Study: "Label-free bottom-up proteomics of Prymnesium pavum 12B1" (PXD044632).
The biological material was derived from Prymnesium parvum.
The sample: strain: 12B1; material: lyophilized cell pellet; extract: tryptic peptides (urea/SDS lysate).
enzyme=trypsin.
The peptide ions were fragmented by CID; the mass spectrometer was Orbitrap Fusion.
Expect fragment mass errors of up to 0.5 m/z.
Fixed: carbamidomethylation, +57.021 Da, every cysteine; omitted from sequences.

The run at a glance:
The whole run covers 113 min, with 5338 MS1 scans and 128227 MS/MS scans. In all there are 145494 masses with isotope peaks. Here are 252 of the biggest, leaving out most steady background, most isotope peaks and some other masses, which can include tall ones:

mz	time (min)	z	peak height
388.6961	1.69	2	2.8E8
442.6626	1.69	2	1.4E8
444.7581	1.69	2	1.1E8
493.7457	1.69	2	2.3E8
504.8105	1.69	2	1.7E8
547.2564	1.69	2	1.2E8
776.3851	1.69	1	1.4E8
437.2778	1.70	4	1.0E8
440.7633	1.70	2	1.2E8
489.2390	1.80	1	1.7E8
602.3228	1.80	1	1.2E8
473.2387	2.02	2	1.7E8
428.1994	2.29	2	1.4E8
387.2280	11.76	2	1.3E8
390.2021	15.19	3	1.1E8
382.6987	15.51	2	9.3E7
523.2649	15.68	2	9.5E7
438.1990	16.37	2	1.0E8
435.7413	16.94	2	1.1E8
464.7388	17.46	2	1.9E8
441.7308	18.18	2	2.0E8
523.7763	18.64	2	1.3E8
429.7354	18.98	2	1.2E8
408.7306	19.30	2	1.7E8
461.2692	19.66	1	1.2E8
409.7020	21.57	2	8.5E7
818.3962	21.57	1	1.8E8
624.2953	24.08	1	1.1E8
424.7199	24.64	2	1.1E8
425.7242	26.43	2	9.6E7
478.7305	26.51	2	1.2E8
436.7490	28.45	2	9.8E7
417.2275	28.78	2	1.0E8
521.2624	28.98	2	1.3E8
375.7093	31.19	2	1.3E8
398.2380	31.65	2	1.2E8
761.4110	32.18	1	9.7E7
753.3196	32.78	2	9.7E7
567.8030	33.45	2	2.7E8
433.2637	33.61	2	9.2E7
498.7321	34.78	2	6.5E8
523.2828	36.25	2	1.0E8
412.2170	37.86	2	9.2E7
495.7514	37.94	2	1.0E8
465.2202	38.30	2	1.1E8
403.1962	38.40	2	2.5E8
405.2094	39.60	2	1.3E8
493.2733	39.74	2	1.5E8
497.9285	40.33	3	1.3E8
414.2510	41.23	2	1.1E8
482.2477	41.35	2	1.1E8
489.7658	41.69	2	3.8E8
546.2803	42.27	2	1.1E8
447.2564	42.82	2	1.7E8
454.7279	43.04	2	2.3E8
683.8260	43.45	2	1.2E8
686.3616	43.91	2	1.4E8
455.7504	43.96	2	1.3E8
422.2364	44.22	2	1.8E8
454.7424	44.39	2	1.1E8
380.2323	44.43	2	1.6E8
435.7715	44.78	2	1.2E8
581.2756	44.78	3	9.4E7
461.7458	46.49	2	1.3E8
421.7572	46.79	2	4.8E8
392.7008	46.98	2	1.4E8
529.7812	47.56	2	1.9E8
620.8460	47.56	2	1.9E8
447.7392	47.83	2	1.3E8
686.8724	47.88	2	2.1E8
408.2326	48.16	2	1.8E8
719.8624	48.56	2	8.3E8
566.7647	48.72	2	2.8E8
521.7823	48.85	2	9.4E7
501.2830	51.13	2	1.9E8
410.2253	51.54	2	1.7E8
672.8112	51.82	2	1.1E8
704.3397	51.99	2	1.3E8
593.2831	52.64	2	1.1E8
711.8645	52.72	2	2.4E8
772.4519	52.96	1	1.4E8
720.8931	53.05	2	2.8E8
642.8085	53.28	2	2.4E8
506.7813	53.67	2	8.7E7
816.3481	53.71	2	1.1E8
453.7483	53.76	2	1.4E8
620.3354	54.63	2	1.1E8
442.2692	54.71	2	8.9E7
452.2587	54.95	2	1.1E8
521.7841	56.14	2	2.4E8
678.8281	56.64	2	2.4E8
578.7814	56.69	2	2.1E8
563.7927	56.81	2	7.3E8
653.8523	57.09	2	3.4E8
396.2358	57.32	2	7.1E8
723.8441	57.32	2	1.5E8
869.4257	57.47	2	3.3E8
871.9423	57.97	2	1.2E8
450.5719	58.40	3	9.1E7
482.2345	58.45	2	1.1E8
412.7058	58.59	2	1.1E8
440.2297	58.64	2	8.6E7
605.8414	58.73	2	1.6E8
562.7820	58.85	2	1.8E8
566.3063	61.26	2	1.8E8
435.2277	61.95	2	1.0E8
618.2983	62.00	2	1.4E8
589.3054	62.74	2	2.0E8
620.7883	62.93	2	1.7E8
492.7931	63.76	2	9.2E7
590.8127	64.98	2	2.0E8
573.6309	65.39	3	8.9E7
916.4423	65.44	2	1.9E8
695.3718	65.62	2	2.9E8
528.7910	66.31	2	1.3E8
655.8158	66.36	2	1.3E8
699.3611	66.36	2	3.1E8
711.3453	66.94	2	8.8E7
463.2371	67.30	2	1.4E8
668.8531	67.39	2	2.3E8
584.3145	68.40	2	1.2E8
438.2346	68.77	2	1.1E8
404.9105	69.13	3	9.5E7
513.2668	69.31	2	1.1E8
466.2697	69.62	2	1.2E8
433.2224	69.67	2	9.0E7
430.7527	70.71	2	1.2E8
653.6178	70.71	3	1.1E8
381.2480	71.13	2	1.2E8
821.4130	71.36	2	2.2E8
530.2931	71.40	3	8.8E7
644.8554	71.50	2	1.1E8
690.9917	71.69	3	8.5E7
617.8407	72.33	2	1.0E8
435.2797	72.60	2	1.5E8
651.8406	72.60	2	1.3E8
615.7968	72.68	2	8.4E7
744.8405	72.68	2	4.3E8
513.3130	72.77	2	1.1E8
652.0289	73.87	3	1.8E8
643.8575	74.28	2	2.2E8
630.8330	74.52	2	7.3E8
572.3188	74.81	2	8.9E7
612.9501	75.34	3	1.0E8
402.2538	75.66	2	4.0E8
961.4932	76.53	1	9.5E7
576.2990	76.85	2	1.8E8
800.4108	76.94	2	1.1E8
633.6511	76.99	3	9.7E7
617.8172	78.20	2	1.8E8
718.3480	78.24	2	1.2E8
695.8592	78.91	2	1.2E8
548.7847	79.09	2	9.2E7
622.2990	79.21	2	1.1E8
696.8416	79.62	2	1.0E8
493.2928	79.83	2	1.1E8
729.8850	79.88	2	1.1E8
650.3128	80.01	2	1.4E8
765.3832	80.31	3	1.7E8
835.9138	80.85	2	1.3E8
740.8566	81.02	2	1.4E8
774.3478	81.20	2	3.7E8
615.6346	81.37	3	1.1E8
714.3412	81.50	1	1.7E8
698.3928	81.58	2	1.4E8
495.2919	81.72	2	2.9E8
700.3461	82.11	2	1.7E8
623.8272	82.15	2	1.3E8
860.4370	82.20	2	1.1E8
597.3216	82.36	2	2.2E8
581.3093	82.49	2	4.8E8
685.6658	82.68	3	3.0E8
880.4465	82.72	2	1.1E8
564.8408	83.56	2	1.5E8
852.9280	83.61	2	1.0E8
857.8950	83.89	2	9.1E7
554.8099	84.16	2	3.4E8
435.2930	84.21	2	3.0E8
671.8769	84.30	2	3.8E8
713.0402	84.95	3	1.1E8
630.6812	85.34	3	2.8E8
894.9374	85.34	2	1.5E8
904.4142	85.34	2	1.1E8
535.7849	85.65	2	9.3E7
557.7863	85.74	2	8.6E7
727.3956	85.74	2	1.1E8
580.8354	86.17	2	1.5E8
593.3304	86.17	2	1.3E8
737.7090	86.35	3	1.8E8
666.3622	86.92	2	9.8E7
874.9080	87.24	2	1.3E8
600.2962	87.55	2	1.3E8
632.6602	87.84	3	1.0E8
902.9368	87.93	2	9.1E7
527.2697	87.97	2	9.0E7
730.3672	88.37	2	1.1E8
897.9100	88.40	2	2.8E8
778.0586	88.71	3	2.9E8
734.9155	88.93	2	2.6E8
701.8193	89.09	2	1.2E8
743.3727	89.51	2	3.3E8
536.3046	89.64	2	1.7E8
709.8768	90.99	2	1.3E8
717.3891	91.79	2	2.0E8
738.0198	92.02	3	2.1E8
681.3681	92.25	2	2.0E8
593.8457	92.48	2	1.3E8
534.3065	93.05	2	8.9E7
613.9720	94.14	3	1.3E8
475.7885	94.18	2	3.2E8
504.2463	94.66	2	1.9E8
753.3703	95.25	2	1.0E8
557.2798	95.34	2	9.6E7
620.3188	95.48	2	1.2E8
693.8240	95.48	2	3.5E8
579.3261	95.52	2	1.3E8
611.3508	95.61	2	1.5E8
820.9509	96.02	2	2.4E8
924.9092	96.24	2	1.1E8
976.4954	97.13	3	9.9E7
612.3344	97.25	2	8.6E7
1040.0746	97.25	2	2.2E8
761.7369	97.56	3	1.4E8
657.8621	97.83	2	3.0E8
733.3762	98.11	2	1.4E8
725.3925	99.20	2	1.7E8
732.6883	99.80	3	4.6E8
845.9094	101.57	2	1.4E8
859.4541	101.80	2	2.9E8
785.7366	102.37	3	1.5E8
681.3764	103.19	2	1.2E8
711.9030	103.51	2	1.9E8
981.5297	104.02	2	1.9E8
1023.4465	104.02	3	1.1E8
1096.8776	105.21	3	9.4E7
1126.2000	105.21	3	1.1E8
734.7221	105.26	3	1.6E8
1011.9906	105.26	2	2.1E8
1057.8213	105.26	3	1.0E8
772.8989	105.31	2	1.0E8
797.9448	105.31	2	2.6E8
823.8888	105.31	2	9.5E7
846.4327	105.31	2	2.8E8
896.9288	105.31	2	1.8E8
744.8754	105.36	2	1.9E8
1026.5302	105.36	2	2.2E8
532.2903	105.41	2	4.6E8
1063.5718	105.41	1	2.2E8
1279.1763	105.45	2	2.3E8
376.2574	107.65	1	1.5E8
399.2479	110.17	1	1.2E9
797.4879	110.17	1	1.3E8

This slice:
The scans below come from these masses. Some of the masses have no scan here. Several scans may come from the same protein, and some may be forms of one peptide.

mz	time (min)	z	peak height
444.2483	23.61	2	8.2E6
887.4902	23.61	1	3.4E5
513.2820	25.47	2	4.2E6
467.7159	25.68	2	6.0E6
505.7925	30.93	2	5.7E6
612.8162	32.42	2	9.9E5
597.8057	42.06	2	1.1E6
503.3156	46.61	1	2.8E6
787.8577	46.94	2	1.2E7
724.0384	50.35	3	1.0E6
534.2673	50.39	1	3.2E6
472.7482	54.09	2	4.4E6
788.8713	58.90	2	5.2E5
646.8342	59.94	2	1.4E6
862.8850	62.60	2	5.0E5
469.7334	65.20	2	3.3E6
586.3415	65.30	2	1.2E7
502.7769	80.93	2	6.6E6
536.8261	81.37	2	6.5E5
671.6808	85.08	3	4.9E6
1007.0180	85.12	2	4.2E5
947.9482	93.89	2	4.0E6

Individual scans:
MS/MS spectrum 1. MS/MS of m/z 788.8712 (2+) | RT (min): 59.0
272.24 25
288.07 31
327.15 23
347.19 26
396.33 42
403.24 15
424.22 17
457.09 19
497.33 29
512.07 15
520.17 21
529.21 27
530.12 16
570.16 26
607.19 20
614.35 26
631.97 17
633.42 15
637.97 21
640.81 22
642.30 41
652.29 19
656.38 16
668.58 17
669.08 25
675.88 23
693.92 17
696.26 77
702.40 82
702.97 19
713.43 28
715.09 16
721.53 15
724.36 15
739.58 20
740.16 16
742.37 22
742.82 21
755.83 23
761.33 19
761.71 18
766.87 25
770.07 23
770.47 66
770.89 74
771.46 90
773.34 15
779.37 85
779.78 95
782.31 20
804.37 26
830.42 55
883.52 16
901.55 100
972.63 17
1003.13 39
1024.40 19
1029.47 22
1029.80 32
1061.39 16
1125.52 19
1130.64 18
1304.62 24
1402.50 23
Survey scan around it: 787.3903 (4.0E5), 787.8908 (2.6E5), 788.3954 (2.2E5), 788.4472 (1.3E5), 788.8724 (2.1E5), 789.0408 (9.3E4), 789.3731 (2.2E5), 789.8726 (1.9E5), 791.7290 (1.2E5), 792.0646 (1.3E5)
Peak annotations: 288.07 = y2 +LR, 403.24 = y3 +D, 702.40 = y6 +GEL, 830.42 = y7 +Q, 901.55 = y8 +A, 972.63 = y9 +A, 1029.80 = y10 +G, 1130.64 = y11 +T, 1061.39 = b11, 1402.50 = b14 +LDL, 883.52 = y8-18, 520.17 = a5, 779.78 = precursor-18^2+
Putative IDs: {"TEDTTGAAQGELDLR": "99%"}

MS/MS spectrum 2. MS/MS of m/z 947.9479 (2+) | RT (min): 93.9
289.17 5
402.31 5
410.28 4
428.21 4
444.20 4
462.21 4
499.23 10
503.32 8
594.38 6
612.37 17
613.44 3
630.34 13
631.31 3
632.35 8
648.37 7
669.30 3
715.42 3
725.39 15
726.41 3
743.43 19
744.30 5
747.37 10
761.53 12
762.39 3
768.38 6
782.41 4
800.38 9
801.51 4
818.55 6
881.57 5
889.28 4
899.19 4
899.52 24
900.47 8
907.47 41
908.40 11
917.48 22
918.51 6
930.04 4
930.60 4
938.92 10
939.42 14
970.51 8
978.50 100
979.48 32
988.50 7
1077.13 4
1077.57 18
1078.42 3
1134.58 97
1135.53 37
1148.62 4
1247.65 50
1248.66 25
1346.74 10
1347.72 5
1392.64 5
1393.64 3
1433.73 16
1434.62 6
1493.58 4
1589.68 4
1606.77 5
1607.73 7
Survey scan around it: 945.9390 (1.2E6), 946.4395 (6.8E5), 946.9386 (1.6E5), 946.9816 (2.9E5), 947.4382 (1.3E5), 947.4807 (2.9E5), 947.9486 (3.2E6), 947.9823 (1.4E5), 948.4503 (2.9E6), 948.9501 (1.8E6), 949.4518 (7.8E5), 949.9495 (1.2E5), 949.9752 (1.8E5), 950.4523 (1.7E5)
Peak annotations: 289.17 = y3 +GGR, 402.31 = y4 +L, 503.32 = y5 +T, 632.35 = y6 +E, 747.37 = y7 +D, 907.47 = y8 +C, 978.50 = y9 +A, 1077.57 = y10 +V, 1134.58 = y11 +G, 1247.65 = y12 +L, 1346.74 = y13 +V, 1433.73 = y14 +S, 462.21 = b5, 648.37 = b7 +SV, 761.53 = b8 +L, 917.48 = b10 +GV, 988.50 = b11 +A, 1148.62 = b12 +C, 1392.64 = b14 +DE, 1493.58 = b15 +T, 1606.77 = b16 +L, 444.20 = b5-18, 630.34 = b7-18, 743.43 = b8-18, 800.38 = b9-18, 899.52 = b10-18, 970.51 = b11-18, 938.92 = precursor-18^2+, 744.30 = b8-18 M+1, 762.39 = b8 M+1, 801.51 = b9-18 M+1, 900.47 = b10-18 M+1, 908.40 = y8 M+1, 918.51 = b10 M+1, 979.48 = y9 M+1, 1078.42 = y10 M+1, 1135.53 = y11 M+1, 1248.66 = y12 M+1, 1347.72 = y13 M+1, 1393.64 = b14 M+1, 1434.62 = y14 M+1, 1607.73 = b16 M+1
Putative IDs: {"TTGAMSVLGVACDETLGGR": "99%"}

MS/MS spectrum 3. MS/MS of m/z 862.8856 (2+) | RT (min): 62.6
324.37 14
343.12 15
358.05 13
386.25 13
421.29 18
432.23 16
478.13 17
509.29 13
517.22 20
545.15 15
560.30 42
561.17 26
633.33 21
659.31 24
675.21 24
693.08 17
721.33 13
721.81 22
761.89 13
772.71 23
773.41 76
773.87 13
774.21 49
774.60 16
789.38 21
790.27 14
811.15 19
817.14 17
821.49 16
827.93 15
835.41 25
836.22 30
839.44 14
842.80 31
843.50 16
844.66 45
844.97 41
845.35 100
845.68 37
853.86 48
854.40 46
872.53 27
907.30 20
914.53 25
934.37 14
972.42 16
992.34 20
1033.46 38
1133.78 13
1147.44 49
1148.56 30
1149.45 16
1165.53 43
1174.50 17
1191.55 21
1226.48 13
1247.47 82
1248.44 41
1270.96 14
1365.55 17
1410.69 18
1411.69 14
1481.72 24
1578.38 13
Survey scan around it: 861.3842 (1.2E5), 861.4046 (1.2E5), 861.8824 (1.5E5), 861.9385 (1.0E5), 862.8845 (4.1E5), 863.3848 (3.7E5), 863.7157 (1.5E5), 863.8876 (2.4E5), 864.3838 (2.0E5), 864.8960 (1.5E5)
Peak annotations: 343.12 = y3 +VPK, 560.30 = y5 +GC, 659.31 = y6 +V, 773.41 = y7 +N, 872.53 = y8 +V, 1133.78 = y10 +TC, 1247.47 = y12 +GG, 1410.69 = y13 +Y, 478.13 = b5, 1165.53 = b12, 1481.72 = b15 +GCV, 517.22 = b6-18, 675.21 = b8-18, 835.41 = b9-18, 934.37 = b10-18, 1147.44 = b12-18, 1365.55 = b14-17, 853.86 = precursor-18^2+, 1148.56 = b12-18 M+1, 1248.44 = y12 M+1, 1411.69 = y13 M+1
Putative IDs: {"EGAGYGGTCVNVGCVPK": "99%"}

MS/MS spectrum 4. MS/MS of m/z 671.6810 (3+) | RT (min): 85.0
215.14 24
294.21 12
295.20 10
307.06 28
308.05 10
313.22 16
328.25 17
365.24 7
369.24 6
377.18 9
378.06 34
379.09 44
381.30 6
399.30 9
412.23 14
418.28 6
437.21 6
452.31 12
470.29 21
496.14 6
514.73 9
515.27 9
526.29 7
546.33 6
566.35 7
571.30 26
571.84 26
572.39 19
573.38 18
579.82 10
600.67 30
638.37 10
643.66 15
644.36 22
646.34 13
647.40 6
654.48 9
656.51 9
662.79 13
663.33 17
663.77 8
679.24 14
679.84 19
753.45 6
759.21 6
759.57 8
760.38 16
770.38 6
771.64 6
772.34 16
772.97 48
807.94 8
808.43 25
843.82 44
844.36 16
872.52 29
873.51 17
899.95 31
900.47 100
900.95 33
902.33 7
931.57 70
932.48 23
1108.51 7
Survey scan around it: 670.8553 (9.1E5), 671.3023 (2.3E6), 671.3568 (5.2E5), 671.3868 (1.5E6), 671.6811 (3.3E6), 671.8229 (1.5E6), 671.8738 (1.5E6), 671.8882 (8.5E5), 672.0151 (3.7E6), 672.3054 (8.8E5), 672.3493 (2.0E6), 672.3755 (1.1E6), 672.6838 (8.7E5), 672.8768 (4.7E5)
Peak annotations: 646.34 = y6, 872.52 = y8 +PE, 514.73 = y9^2+ +R, 679.24 = y12^2+ +AEE, 772.34 = y13^2+ +W, 807.94 = y14^2+ +A, 843.82 = y15^2+ +A, 899.95 = y16^2+ +L, 600.67 = y16^3+, 215.14 = b2 +TI, 328.25 = b3 +L, 399.30 = b4 +A, 470.29 = b5 +A, 656.51 = b6 +W, 571.30 = b10^2+, 381.30 = b4-18, 452.31 = b5-18, 638.37 = b6-18 or y17^3+, 647.40 = y6 M+1, 873.51 = y8 M+1
Putative IDs: {"TILAAWAEERPEVTAAER": "99%"}

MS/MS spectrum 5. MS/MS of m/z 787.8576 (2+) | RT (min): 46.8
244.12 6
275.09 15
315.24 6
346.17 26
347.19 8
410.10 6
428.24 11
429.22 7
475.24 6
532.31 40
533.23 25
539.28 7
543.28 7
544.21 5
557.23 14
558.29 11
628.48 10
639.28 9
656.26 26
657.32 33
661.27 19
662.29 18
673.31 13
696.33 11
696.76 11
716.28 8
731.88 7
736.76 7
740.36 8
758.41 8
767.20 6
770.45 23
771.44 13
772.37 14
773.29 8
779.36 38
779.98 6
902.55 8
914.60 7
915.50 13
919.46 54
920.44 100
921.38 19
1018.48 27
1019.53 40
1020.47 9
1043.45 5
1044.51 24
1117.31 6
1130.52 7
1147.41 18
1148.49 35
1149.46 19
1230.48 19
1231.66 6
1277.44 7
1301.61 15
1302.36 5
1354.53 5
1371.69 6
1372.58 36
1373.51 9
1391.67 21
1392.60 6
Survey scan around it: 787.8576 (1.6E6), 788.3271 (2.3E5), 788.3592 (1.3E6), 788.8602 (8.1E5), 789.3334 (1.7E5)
Peak annotations: 275.09 = y3 +AGK, 346.17 = y4 +A, 475.24 = y5 +E, 532.31 = y6 +G, 661.27 = y7 +E, 919.46 = y9 +EE, 1018.48 = y10 +V, 1147.41 = y11 +E, 428.24 = b5, 557.23 = b6 +E, 656.26 = b7 +V, 1043.45 = b10 +EEE, 1371.69 = b14, 772.37 = y8-18, 1130.52 = y11-17, 1372.58 = y14-18, 410.10 = b5-18, 539.28 = b6-18, 767.20 = b8-18, 1354.53 = b14-17, 639.28 = b7-17 or y12^2+
Putative IDs: {"LAGGEEVEEEGEAAGK": "99%"}

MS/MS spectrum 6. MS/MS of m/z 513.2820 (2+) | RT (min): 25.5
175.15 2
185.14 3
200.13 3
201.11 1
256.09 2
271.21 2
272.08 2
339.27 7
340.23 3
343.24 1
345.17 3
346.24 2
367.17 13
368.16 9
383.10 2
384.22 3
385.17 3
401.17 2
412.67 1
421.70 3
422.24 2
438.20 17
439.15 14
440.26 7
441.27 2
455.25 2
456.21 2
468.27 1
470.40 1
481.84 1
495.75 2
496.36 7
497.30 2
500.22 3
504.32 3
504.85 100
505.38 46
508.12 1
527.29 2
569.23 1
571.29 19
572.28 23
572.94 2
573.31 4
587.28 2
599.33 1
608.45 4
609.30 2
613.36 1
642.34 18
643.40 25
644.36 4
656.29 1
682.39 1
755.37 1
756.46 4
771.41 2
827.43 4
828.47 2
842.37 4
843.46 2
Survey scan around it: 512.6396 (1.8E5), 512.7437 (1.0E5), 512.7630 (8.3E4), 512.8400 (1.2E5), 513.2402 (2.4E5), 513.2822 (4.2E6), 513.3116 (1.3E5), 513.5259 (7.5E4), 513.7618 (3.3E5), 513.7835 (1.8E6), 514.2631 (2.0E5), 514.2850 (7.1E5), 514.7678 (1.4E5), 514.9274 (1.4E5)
Peak annotations: 345.17 = y3 +PTK, 571.29 = y5 +PE, 642.34 = y6 +A, 200.13 = b2 +QA, 384.22 = b4 +AL, 455.25 = b5 +A, 456.21 = y4-18, 367.17 = b4-17, 438.20 = b5-17, 504.32 = precursor-18^2+
Putative IDs: {"QAALAPEPTK": "99%"}

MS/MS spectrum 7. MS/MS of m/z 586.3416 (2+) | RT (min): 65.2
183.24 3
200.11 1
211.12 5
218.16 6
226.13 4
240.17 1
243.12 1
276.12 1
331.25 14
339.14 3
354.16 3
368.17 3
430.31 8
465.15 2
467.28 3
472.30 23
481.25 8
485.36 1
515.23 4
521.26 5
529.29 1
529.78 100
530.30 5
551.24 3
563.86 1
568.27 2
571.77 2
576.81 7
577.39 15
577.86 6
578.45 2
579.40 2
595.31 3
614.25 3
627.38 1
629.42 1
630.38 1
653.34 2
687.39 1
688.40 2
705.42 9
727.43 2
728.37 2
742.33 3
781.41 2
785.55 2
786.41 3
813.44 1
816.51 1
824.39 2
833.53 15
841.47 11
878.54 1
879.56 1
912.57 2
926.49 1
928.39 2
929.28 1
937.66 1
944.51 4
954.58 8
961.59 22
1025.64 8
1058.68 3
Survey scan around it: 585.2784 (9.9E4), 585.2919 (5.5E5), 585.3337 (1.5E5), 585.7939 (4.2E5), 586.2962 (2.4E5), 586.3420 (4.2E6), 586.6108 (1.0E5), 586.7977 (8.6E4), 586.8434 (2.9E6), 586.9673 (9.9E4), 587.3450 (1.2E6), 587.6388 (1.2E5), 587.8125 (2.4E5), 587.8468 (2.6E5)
Peak annotations: 218.16 = y2 +AK, 331.25 = y3 +L, 430.31 = y4 +V, 705.42 = y6 +QF, 833.53 = y7 +Q, 961.59 = y8 +Q, 481.25 = y8^2+, 1058.68 = y9 +P, 529.78 = y9^2+, 211.12 = b2 +LP, 339.14 = b3 +Q, 467.28 = b4 +Q, 595.31 = b5 +Q, 742.33 = b6 +F, 841.47 = b7 +V, 954.58 = b8 +L, 1025.64 = b9 +A, 944.51 = y8-17, 824.39 = b7-17, 183.24 = a2
Putative IDs: {"LPQQQFVLAK": "99%"}

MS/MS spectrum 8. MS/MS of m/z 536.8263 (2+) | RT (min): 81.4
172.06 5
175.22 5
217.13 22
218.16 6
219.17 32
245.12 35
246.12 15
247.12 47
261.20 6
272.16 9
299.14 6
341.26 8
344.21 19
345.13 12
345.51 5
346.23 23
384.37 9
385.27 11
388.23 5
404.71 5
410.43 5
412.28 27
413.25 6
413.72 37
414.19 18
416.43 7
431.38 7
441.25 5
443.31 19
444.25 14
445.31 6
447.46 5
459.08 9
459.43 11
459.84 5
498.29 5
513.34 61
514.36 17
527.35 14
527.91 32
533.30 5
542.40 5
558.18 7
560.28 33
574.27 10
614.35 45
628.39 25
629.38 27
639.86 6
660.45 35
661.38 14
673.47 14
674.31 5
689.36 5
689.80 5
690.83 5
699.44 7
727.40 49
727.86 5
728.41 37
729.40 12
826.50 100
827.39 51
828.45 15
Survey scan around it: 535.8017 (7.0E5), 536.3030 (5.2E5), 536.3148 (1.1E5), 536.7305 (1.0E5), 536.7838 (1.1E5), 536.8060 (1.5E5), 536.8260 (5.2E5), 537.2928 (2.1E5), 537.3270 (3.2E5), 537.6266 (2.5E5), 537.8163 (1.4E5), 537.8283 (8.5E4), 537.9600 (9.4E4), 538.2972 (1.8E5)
Peak annotations: 175.22 = y1 +R, 513.34 = y5, 614.35 = y6 +T, 727.40 = y7 +L, 826.50 = y8 +V, 413.72 = y8^2+, 247.12 = b2 +FV, 346.23 = b3 +V, 459.43 = b4 +L, 560.28 = b5 +T, 341.26 = y3-18, 441.25 = b4-18, 542.40 = b5-18, 219.17 = a2, 431.38 = a4, 629.38 = a6, 527.91 = precursor-18^2+, 514.36 = y5 M+1, 827.39 = y8 M+1
Putative IDs: {"FVVLTPGAIR": "98%"}

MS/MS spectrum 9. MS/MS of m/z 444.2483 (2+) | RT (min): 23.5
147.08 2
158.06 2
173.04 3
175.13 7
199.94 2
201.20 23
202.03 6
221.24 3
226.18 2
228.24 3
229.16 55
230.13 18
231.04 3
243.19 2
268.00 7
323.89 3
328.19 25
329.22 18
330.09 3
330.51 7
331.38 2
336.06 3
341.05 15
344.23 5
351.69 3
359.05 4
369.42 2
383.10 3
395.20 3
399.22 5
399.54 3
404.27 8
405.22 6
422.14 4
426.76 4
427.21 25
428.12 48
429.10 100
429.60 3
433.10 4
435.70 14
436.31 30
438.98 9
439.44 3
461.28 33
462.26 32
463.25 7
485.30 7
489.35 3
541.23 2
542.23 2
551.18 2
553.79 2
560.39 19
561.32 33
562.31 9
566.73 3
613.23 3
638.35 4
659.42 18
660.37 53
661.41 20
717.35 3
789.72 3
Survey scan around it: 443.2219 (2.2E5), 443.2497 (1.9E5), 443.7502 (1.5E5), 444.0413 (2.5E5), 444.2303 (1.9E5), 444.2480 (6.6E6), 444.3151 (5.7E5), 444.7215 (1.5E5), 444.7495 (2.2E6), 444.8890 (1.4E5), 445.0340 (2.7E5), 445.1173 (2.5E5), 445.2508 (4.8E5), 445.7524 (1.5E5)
Peak annotations: 175.13 = y1 +R, 404.27 = y4 +GAT, 461.28 = y5 +G, 560.39 = y6 +V, 659.42 = y7 +V, 229.16 = b2 +VE, 328.19 = b3 +V, 427.21 = b4 +V, 201.20 = a2
Putative IDs: {"VEVVGGATR": "99%"}

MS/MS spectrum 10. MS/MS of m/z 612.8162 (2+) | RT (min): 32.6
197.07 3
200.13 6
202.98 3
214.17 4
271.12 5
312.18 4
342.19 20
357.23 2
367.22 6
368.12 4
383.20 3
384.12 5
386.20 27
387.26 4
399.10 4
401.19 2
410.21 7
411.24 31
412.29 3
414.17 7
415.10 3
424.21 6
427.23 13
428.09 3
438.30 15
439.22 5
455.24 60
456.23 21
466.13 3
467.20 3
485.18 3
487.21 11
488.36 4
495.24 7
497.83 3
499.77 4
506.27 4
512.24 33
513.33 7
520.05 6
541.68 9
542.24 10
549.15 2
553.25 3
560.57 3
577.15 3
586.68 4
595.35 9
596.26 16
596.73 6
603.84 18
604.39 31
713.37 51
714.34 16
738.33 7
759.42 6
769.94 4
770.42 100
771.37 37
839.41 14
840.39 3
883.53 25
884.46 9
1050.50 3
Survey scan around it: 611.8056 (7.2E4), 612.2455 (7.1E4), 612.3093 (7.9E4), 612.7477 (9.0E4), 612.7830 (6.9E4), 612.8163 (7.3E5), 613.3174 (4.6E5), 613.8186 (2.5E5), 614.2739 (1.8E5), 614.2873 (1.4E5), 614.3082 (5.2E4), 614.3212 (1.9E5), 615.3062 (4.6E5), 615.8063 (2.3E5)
Peak annotations: 386.20 = y3 +PNR, 487.21 = y4 +T, 713.37 = y6 +PE, 357.23 = y6^2+, 770.42 = y7 +G, 883.53 = y8 +I, 506.27 = y9^2+ +Q, 542.24 = y10^2+ +A, 214.17 = b3 +AAA, 342.19 = b4 +Q, 455.24 = b5 +I, 512.24 = b6 +G, 738.33 = b8 +PE, 839.41 = b9 +T, 1050.50 = b11 +PN, 271.12 = y2-18, 438.30 = b5-17, 495.24 = b6-17, 427.23 = a5, 603.84 = precursor-18^2+, 387.26 = y3 M+1, 439.22 = b5-17 M+1, 456.23 = b5 M+1, 488.36 = y4 M+1, 513.33 = b6 M+1, 714.34 = y6 M+1, 771.37 = y7 M+1, 840.39 = b9 M+1, 884.46 = y8 M+1
Putative IDs: {"AAAQIGPETPNR": "99%"}

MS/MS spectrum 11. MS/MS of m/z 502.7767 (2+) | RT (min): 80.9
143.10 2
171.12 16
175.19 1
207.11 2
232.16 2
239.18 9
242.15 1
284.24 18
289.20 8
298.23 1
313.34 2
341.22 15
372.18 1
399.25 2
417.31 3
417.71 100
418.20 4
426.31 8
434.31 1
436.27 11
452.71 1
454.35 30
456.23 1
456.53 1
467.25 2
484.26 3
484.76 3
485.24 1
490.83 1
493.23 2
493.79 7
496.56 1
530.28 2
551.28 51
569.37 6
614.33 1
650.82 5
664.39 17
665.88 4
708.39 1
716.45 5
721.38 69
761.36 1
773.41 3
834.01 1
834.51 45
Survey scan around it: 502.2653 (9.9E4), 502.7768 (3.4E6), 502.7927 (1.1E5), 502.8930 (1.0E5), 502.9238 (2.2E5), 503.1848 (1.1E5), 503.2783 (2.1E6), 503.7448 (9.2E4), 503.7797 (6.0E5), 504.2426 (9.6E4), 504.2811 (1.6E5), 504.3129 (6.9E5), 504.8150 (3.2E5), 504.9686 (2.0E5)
Peak annotations: 175.19 = y1 +R, 232.16 = y2 +G, 289.20 = y3 +G, 436.27 = y4 +F, 551.28 = y5 +D, 664.39 = y6 +I, 721.38 = y7 +G, 834.51 = y8 +I, 417.71 = y8^2+, 171.12 = b2 +AV, 284.24 = b3 +I, 341.22 = b4 +G, 454.35 = b5 +I, 569.37 = b6 +D, 716.45 = b7 +F, 773.41 = b8 +G, 143.10 = a2, 313.34 = a4, 426.31 = a5, 493.79 = precursor-18^2+
Putative IDs: {"AVIGIDFGGR": "99%"}

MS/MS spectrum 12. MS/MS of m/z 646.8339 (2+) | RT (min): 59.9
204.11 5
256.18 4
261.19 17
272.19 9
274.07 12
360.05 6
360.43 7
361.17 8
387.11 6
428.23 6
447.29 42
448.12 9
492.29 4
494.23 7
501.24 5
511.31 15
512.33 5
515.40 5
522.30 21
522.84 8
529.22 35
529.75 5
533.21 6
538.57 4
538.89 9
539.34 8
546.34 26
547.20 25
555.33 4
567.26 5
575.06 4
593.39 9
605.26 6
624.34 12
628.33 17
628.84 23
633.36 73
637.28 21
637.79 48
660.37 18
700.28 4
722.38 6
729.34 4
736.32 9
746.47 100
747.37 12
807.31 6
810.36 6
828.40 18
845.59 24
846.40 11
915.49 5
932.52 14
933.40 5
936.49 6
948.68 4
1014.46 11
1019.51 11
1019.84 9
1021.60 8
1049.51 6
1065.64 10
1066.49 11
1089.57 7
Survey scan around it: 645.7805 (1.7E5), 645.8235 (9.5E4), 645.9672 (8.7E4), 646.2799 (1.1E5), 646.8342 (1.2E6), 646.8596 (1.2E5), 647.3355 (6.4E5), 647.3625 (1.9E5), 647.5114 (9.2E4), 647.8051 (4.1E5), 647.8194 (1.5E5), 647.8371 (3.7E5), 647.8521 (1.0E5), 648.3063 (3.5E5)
Peak annotations: 204.11 = y2 +GK, 261.19 = y3 +G, 447.29 = y5 +SV, 546.34 = y6 +V, 633.36 = y7 +S, 746.47 = y8 +L, 845.59 = y9 +V, 932.52 = y10 +S, 1019.51 = y11 +S, 575.06 = y12^2+ +E, 274.07 = b3 +SGE, 361.17 = b4 +S, 660.37 = b7 +SVL, 747.37 = b8 +S, 1089.57 = b12, 256.18 = b3-18, 529.22 = b6-18, 828.40 = b9-18, 1014.46 = b11-18, 637.79 = precursor-18^2+
Putative IDs: {"SGESSVLSVSVGGK": "99%"}

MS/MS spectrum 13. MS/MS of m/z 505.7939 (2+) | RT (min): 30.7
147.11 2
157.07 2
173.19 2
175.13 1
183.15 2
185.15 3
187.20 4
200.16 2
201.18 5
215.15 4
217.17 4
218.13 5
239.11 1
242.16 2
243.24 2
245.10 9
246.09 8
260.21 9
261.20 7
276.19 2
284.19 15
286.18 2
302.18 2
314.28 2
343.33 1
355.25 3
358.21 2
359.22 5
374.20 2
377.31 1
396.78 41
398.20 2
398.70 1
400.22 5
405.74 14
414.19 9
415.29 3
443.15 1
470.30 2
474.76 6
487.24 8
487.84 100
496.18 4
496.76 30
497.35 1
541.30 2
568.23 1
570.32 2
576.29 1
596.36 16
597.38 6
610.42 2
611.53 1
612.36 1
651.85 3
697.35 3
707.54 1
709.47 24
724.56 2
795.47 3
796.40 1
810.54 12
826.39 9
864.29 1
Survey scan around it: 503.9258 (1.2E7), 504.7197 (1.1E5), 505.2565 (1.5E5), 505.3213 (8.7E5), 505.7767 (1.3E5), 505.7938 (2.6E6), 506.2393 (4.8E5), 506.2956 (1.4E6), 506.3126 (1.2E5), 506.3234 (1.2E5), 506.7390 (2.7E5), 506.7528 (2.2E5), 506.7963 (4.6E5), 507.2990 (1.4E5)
Peak annotations: 709.47 = y7, 355.25 = y7^2+, 810.54 = y8 +T, 405.74 = y8^2+, 201.18 = b2 +VT, 302.18 = b3 +T, 470.30 = b5 +PA, 396.78 = y8-18^2+, 183.15 = b2-18, 284.19 = b3-18, 173.19 = a2, 496.76 = precursor-18^2+
Putative IDs: {"VTTPAPTPVK": "99%"}

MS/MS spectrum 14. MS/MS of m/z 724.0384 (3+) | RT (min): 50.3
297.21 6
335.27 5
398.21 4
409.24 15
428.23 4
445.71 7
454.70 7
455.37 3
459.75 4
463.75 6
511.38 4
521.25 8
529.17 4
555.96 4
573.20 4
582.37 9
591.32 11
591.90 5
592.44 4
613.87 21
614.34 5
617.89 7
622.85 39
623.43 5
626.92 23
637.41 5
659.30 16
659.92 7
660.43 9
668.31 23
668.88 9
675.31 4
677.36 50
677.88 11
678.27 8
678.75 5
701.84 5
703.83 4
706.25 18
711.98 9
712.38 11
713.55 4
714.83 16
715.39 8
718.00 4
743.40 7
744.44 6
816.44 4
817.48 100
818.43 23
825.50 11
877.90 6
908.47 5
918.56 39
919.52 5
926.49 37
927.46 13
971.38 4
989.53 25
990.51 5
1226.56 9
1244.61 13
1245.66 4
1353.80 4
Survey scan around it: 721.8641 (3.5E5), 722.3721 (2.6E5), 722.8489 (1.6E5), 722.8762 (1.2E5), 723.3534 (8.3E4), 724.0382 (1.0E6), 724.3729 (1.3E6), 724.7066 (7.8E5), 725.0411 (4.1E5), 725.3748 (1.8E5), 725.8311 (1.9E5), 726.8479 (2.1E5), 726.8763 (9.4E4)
Peak annotations: 335.27 = y3 +TSK, 521.25 = y4 +W, 817.48 = y8, 409.24 = y8^2+, 459.75 = y9^2+ +T, 989.53 = y10 +A, 1244.61 = y13 +PSA, 622.85 = y13^2+, 398.21 = b4, 637.41 = b7 +PAA, 926.49 = b10 +TST, 463.75 = b10^2+, 555.96 = b12^2+ +PS, 591.32 = b13^2+ +A, 626.92 = b14^2+ +A, 1353.80 = b15 +T, 677.36 = b15^2+, 613.87 = y13-18^2+, 908.47 = b10-18, 582.37 = b13-18^2+, 617.89 = b14-18^2+, 668.31 = b15-18^2+, 816.44 = b19-18^2+, 825.50 = b9 or b19^2+, 918.56 = y9 or b20^2+, 818.43 = y8 M+1, 927.46 = b10 M+1, 990.51 = y10 M+1, 1245.66 = y13 M+1
Putative IDs: {"TPAKPAATSTPSAATPGAAWTSK": "99%"}

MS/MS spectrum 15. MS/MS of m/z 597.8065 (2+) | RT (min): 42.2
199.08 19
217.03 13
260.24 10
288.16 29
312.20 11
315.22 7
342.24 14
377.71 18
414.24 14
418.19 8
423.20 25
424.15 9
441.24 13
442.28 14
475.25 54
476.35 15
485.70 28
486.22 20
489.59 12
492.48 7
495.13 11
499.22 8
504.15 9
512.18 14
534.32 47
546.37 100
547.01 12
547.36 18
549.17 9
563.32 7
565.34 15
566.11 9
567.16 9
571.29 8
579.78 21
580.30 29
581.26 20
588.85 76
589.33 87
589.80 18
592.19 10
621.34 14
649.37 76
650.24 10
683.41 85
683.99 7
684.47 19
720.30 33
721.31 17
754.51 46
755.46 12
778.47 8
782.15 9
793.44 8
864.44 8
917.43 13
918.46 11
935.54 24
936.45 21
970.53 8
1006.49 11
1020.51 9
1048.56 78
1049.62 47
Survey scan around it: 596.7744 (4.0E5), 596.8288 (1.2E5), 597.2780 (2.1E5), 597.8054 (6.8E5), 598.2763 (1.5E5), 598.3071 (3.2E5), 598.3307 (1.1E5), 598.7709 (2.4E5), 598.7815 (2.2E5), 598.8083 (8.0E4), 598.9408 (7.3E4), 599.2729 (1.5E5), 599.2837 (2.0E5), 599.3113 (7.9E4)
Peak annotations: 260.24 = y2 +IK, 418.19 = y4 +SA, 475.25 = y5 +G, 546.37 = y6 +A, 683.41 = y7 +H, 342.24 = y7^2+, 754.51 = y8 +A, 377.71 = y8^2+, 442.28 = y9^2+ +E, 970.53 = y10 +S, 312.20 = b3 +[Gln->pyro-Glu]-QIS, 441.24 = b4 +E, 512.18 = b5 +A, 649.37 = b6 +H, 720.30 = b7 +A, 864.44 = b9 +GS, 935.54 = b10 +A, 1048.56 = b11 +I, 423.20 = b4-18, 917.43 = b10-18, 621.34 = a6, 1020.51 = a11, 588.85 = precursor-18^2+, 476.35 = y5 M+1, 650.24 = b6 M+1, 721.31 = b7 M+1, 755.46 = y8 M+1, 1049.62 = b11 M+1
Putative IDs: {"[Gln->pyro-Glu]-QISEAHAGSAIK": "99%"}

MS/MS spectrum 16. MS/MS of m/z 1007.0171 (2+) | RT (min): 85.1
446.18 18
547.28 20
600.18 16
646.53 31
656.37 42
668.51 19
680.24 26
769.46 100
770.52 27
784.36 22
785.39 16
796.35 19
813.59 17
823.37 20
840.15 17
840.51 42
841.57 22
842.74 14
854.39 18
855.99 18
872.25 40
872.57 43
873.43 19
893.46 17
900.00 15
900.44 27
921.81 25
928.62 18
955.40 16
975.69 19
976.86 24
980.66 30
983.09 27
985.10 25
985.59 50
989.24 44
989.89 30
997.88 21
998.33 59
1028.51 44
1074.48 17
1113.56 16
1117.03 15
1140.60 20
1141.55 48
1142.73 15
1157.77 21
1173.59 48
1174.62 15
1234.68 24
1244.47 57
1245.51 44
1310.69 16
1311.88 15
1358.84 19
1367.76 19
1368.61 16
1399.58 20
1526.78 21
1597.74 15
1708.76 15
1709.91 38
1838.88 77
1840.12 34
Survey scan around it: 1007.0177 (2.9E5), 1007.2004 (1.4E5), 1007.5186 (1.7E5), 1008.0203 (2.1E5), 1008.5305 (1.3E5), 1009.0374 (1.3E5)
Same neutral mass as scan 4, at another charge and at about the same time. Recurring here: that scan's b6, y6, y8 and y16^2+.
Peak annotations: 446.18 = y4, 547.28 = y5 +T, 646.53 = y6 +V, 872.57 = y8 +PE, 1028.51 = y9 +R, 1157.77 = y10 +E, 900.00 = y16^2+, 656.37 = b6, 985.59 = b9 +AEE, 1141.55 = b10 +R, 1367.76 = b12 +PE, 784.36 = b14^2+ +VT, 1709.91 = b16 +AA, 1838.88 = b17 +E, 854.39 = y8-18, 1140.60 = y10-17, 1526.78 = y13-17, 1597.74 = y14-17, 1113.56 = a10, 998.33 = precursor-18^2+, 873.43 = y8 M+1, 1142.73 = b10 M+1, 1368.61 = b12 M+1
Putative IDs: {"TILAAWAEERPEVTAAER": "99%"}

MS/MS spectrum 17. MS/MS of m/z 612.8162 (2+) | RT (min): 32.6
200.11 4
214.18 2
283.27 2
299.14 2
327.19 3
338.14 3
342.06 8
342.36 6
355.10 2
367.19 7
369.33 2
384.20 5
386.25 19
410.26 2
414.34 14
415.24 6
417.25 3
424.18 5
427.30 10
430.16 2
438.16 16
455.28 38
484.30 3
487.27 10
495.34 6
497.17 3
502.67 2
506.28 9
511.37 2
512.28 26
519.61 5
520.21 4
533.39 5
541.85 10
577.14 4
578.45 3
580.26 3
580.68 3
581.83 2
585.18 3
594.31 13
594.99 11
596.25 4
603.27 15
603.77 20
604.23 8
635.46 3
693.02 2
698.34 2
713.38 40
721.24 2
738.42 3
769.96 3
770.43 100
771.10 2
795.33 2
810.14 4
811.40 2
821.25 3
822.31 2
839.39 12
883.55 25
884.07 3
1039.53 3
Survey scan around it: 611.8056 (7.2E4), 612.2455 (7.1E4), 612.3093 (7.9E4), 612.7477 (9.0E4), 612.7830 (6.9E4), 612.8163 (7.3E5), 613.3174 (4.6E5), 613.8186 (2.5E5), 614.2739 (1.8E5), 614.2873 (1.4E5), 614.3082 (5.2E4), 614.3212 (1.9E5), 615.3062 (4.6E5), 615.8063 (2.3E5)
Same precursor as scan 10 and at about the same time. The peaks in common include scan 10's b9, y3, y4, y6, y7, y8, y9^2+ and y10^2+.
Peak annotations: 386.25 = y3 +PNR, 487.27 = y4 +T, 713.38 = y6 +PE, 770.43 = y7 +G, 883.55 = y8 +I, 506.28 = y9^2+ +Q, 541.85 = y10^2+ +A, 214.18 = b3 +AAA, 342.06 = b4 +Q, 455.28 = b5 +I, 512.28 = b6 +G, 738.42 = b8 +PE, 839.39 = b9 +T, 438.16 = b5-17, 495.34 = b6-17, 427.30 = a5, 484.30 = a6, 811.40 = a9, 603.77 = precursor-18^2+
Putative IDs: {"AAAQIGPETPNR": "99%"}

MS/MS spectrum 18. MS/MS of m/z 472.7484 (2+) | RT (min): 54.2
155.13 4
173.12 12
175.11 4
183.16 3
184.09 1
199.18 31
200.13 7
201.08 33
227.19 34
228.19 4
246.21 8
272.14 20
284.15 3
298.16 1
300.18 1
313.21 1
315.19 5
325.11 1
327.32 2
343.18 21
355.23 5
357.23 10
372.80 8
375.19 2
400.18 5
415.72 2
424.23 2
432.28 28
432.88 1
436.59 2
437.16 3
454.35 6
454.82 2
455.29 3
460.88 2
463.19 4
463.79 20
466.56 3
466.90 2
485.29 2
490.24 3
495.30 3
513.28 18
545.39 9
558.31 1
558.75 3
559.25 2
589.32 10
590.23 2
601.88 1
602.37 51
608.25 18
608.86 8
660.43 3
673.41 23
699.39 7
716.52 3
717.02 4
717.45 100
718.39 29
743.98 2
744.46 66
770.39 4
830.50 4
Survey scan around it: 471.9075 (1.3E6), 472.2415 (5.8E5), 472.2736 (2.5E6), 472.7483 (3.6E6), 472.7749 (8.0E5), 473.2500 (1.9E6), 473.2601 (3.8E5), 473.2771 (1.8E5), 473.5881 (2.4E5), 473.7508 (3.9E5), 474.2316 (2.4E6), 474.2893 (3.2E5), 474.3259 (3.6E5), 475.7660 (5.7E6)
Peak annotations: 175.11 = y1 +R, 246.21 = y2 +A, 432.28 = y3 +W, 545.39 = y4 +L, 602.37 = y5 +G, 673.41 = y6 +A, 744.46 = y7 +A, 372.80 = y7^2+, 201.08 = b2 +AE, 272.14 = b3 +A, 343.18 = b4 +A, 400.18 = b5 +G, 513.28 = b6 +L, 699.39 = b7 +W, 770.39 = b8 +A, 183.16 = b2-18, 495.30 = b6-18, 173.12 = a2, 315.19 = a4, 463.79 = precursor-18^2+
Putative IDs: {"AEAAGLWAR": "99%"}

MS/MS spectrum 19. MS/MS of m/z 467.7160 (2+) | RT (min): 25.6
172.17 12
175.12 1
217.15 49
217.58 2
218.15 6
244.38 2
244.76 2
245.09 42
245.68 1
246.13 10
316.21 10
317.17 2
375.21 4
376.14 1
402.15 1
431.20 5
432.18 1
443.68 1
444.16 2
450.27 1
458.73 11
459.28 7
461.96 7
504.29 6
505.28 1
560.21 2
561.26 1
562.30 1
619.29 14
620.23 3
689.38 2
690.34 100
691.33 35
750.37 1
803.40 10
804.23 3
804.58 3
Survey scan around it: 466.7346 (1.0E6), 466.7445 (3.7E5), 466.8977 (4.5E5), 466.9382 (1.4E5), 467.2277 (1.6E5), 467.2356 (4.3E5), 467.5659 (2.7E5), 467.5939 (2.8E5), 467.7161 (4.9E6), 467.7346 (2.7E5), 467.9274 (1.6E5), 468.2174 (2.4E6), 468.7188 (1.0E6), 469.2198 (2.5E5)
Peak annotations: 175.12 = y1 +R, 246.13 = y2 +A, 375.21 = y3 +E, 504.29 = y4 +E, 619.29 = y5 +D, 690.34 = y6 +A, 803.40 = y7 +L, 245.09 = b2 +ML, 316.21 = b3 +A, 431.20 = b4 +D, 560.21 = b5 +E, 689.38 = b6 +E, 217.15 = a2, 458.73 = precursor-18^2+, 376.14 = y3 M+1, 432.18 = b4 M+1, 505.28 = y4 M+1, 620.23 = y5 M+1, 691.33 = y6 M+1, 804.23 = y7 M+1
Putative IDs: {"MLADEEAR": "99%"}

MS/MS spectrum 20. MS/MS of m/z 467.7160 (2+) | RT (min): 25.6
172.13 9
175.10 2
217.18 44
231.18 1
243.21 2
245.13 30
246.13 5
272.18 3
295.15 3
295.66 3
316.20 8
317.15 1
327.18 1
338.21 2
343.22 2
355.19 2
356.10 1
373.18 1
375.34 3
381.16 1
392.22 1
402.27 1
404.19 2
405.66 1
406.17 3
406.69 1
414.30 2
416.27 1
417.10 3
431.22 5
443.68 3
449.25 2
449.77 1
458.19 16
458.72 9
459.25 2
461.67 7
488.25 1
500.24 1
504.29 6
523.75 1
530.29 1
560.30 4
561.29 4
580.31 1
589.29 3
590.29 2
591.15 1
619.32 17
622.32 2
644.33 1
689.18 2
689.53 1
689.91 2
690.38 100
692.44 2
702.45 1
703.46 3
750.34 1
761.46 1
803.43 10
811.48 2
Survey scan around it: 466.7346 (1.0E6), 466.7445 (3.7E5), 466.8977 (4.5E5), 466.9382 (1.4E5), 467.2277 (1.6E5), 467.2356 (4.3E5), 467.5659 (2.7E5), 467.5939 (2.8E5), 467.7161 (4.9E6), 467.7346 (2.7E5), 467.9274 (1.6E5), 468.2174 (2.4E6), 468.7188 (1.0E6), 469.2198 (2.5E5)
Same precursor as scan 19 and at about the same time. Recurring here: that scan's b3, b4, b5, y3, y4, y5, y6 and y7.
Peak annotations: 375.34 = y3 +EAR, 504.29 = y4 +E, 619.32 = y5 +D, 690.38 = y6 +A, 803.43 = y7 +L, 245.13 = b2 +ML, 316.20 = b3 +A, 431.22 = b4 +D, 560.30 = b5 +E, 217.18 = a2, 458.72 = precursor-18^2+
Putative IDs: {"MLADEEAR": "99%"}

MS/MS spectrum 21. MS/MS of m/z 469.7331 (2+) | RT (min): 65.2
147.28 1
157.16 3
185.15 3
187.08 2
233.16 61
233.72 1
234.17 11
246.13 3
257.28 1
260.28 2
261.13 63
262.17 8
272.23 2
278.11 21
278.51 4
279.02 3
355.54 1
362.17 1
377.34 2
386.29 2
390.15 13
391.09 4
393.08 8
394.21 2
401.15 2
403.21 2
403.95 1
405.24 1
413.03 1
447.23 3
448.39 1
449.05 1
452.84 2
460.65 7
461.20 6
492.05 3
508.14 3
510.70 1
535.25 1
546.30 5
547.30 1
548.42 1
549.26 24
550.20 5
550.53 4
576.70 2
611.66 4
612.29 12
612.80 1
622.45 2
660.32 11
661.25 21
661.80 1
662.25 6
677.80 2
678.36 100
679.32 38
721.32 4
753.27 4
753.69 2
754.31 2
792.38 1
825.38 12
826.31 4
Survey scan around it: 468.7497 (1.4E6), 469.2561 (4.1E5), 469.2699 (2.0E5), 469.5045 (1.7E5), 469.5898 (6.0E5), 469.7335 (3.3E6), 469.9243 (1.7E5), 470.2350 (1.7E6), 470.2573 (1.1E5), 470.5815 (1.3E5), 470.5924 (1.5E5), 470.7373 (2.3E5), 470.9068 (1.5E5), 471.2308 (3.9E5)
Peak annotations: 278.11 = y2 +MK, 393.08 = y3 +D, 549.26 = y5 +GV, 678.36 = y6 +E, 825.38 = y7 +F, 261.13 = b2 +LF, 390.15 = b3 +E, 447.23 = b4 +G, 546.30 = b5 +V, 661.25 = b6 +D, 660.32 = y6-18, 233.16 = a2, 391.09 = b3 M+1, 394.21 = y3 M+1, 547.30 = b5 M+1, 550.20 = y5 M+1, 679.32 = y6 M+1, 826.31 = y7 M+1
Putative IDs: {"LFEGVDMK": "99%"}

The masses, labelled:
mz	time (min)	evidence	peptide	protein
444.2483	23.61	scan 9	VEVVGGATR	Uncharacterized protein (A0AB34I833)
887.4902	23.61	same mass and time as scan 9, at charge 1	VEVVGGATR	Uncharacterized protein (A0AB34I833)
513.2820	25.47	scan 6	QAALAPEPTK	Nucleoplasmin-like domain-containing protein (A0AB34J2Y4)
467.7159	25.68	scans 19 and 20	MLADEEAR	Uncharacterized protein (A0AB34I833)
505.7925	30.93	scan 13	VTTPAPTPVK	Nucleoplasmin-like domain-containing protein (A0AB34J2Y4)
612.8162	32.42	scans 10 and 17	AAAQIGPETPNR	Nucleoplasmin-like domain-containing protein (A0AB34J2Y4)
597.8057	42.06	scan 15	[Gln->pyro-Glu]-QISEAHAGSAIK	Uncharacterized protein (A0AB34I833)
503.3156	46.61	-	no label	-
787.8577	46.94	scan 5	LAGGEEVEEEGEAAGK	Uncharacterized protein (A0AB34I833)
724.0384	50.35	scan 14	TPAKPAATSTPSAATPGAAWTSK	Nucleoplasmin-like domain-containing protein (A0AB34J2Y4)
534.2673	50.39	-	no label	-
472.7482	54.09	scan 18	AEAAGLWAR	Uncharacterized protein (A0AB34I833)
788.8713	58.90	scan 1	TEDTTGAAQGELDLR	Uncharacterized protein (A0AB34JKR6)
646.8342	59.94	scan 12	SGESSVLSVSVGGK	Nucleoplasmin-like domain-containing protein (A0AB34J2Y4)
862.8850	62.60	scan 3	EGAGYGGTCVNVGCVPK	Glutathione reductase (A0AB34JD24)
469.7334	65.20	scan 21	LFEGVDMK	Nucleoplasmin-like domain-containing protein (A0AB34J2Y4)
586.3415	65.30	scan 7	LPQQQFVLAK	Uncharacterized protein (A0AB34I833)
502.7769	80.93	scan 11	AVIGIDFGGR	Uncharacterized protein (A0AB34I833)
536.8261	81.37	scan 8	FVVLTPGAIR	Uncharacterized protein (A0AB34JKR6)
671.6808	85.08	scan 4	TILAAWAEERPEVTAAER	Uncharacterized protein (A0AB34I833)
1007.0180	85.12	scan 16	TILAAWAEERPEVTAAER	Uncharacterized protein (A0AB34I833)
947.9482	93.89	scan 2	TTGAMSVLGVACDETLGGR	Uncharacterized protein (A0AB34I833)

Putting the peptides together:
- Scans 1 and 8: 2 peptides of Uncharacterized protein (AB1Y20_021641, A0AB34JKR6). These scans cover residues 25-34 and 38-52 of its 266 residues.
- Scans 2, 4, 5, 7, 9, 11, 15, 16, 18, 19 and 20: 9 peptides of Uncharacterized protein (AB1Y20_016997, A0AB34I833). These scans cover residues 35-44, 94-103, 161-172, 257-275, 351-359, 381-389, 450-465, 640-647 and 748-765 of its 872 residues.
- Scans 6, 10, 12, 13, 14, 17 and 21: 6 peptides of Nucleoplasmin-like domain-containing protein (AB1Y20_005902, A0AB34J2Y4). These scans cover residues 31-54, 221-228, 315-347 and 355-366 of its 391 residues.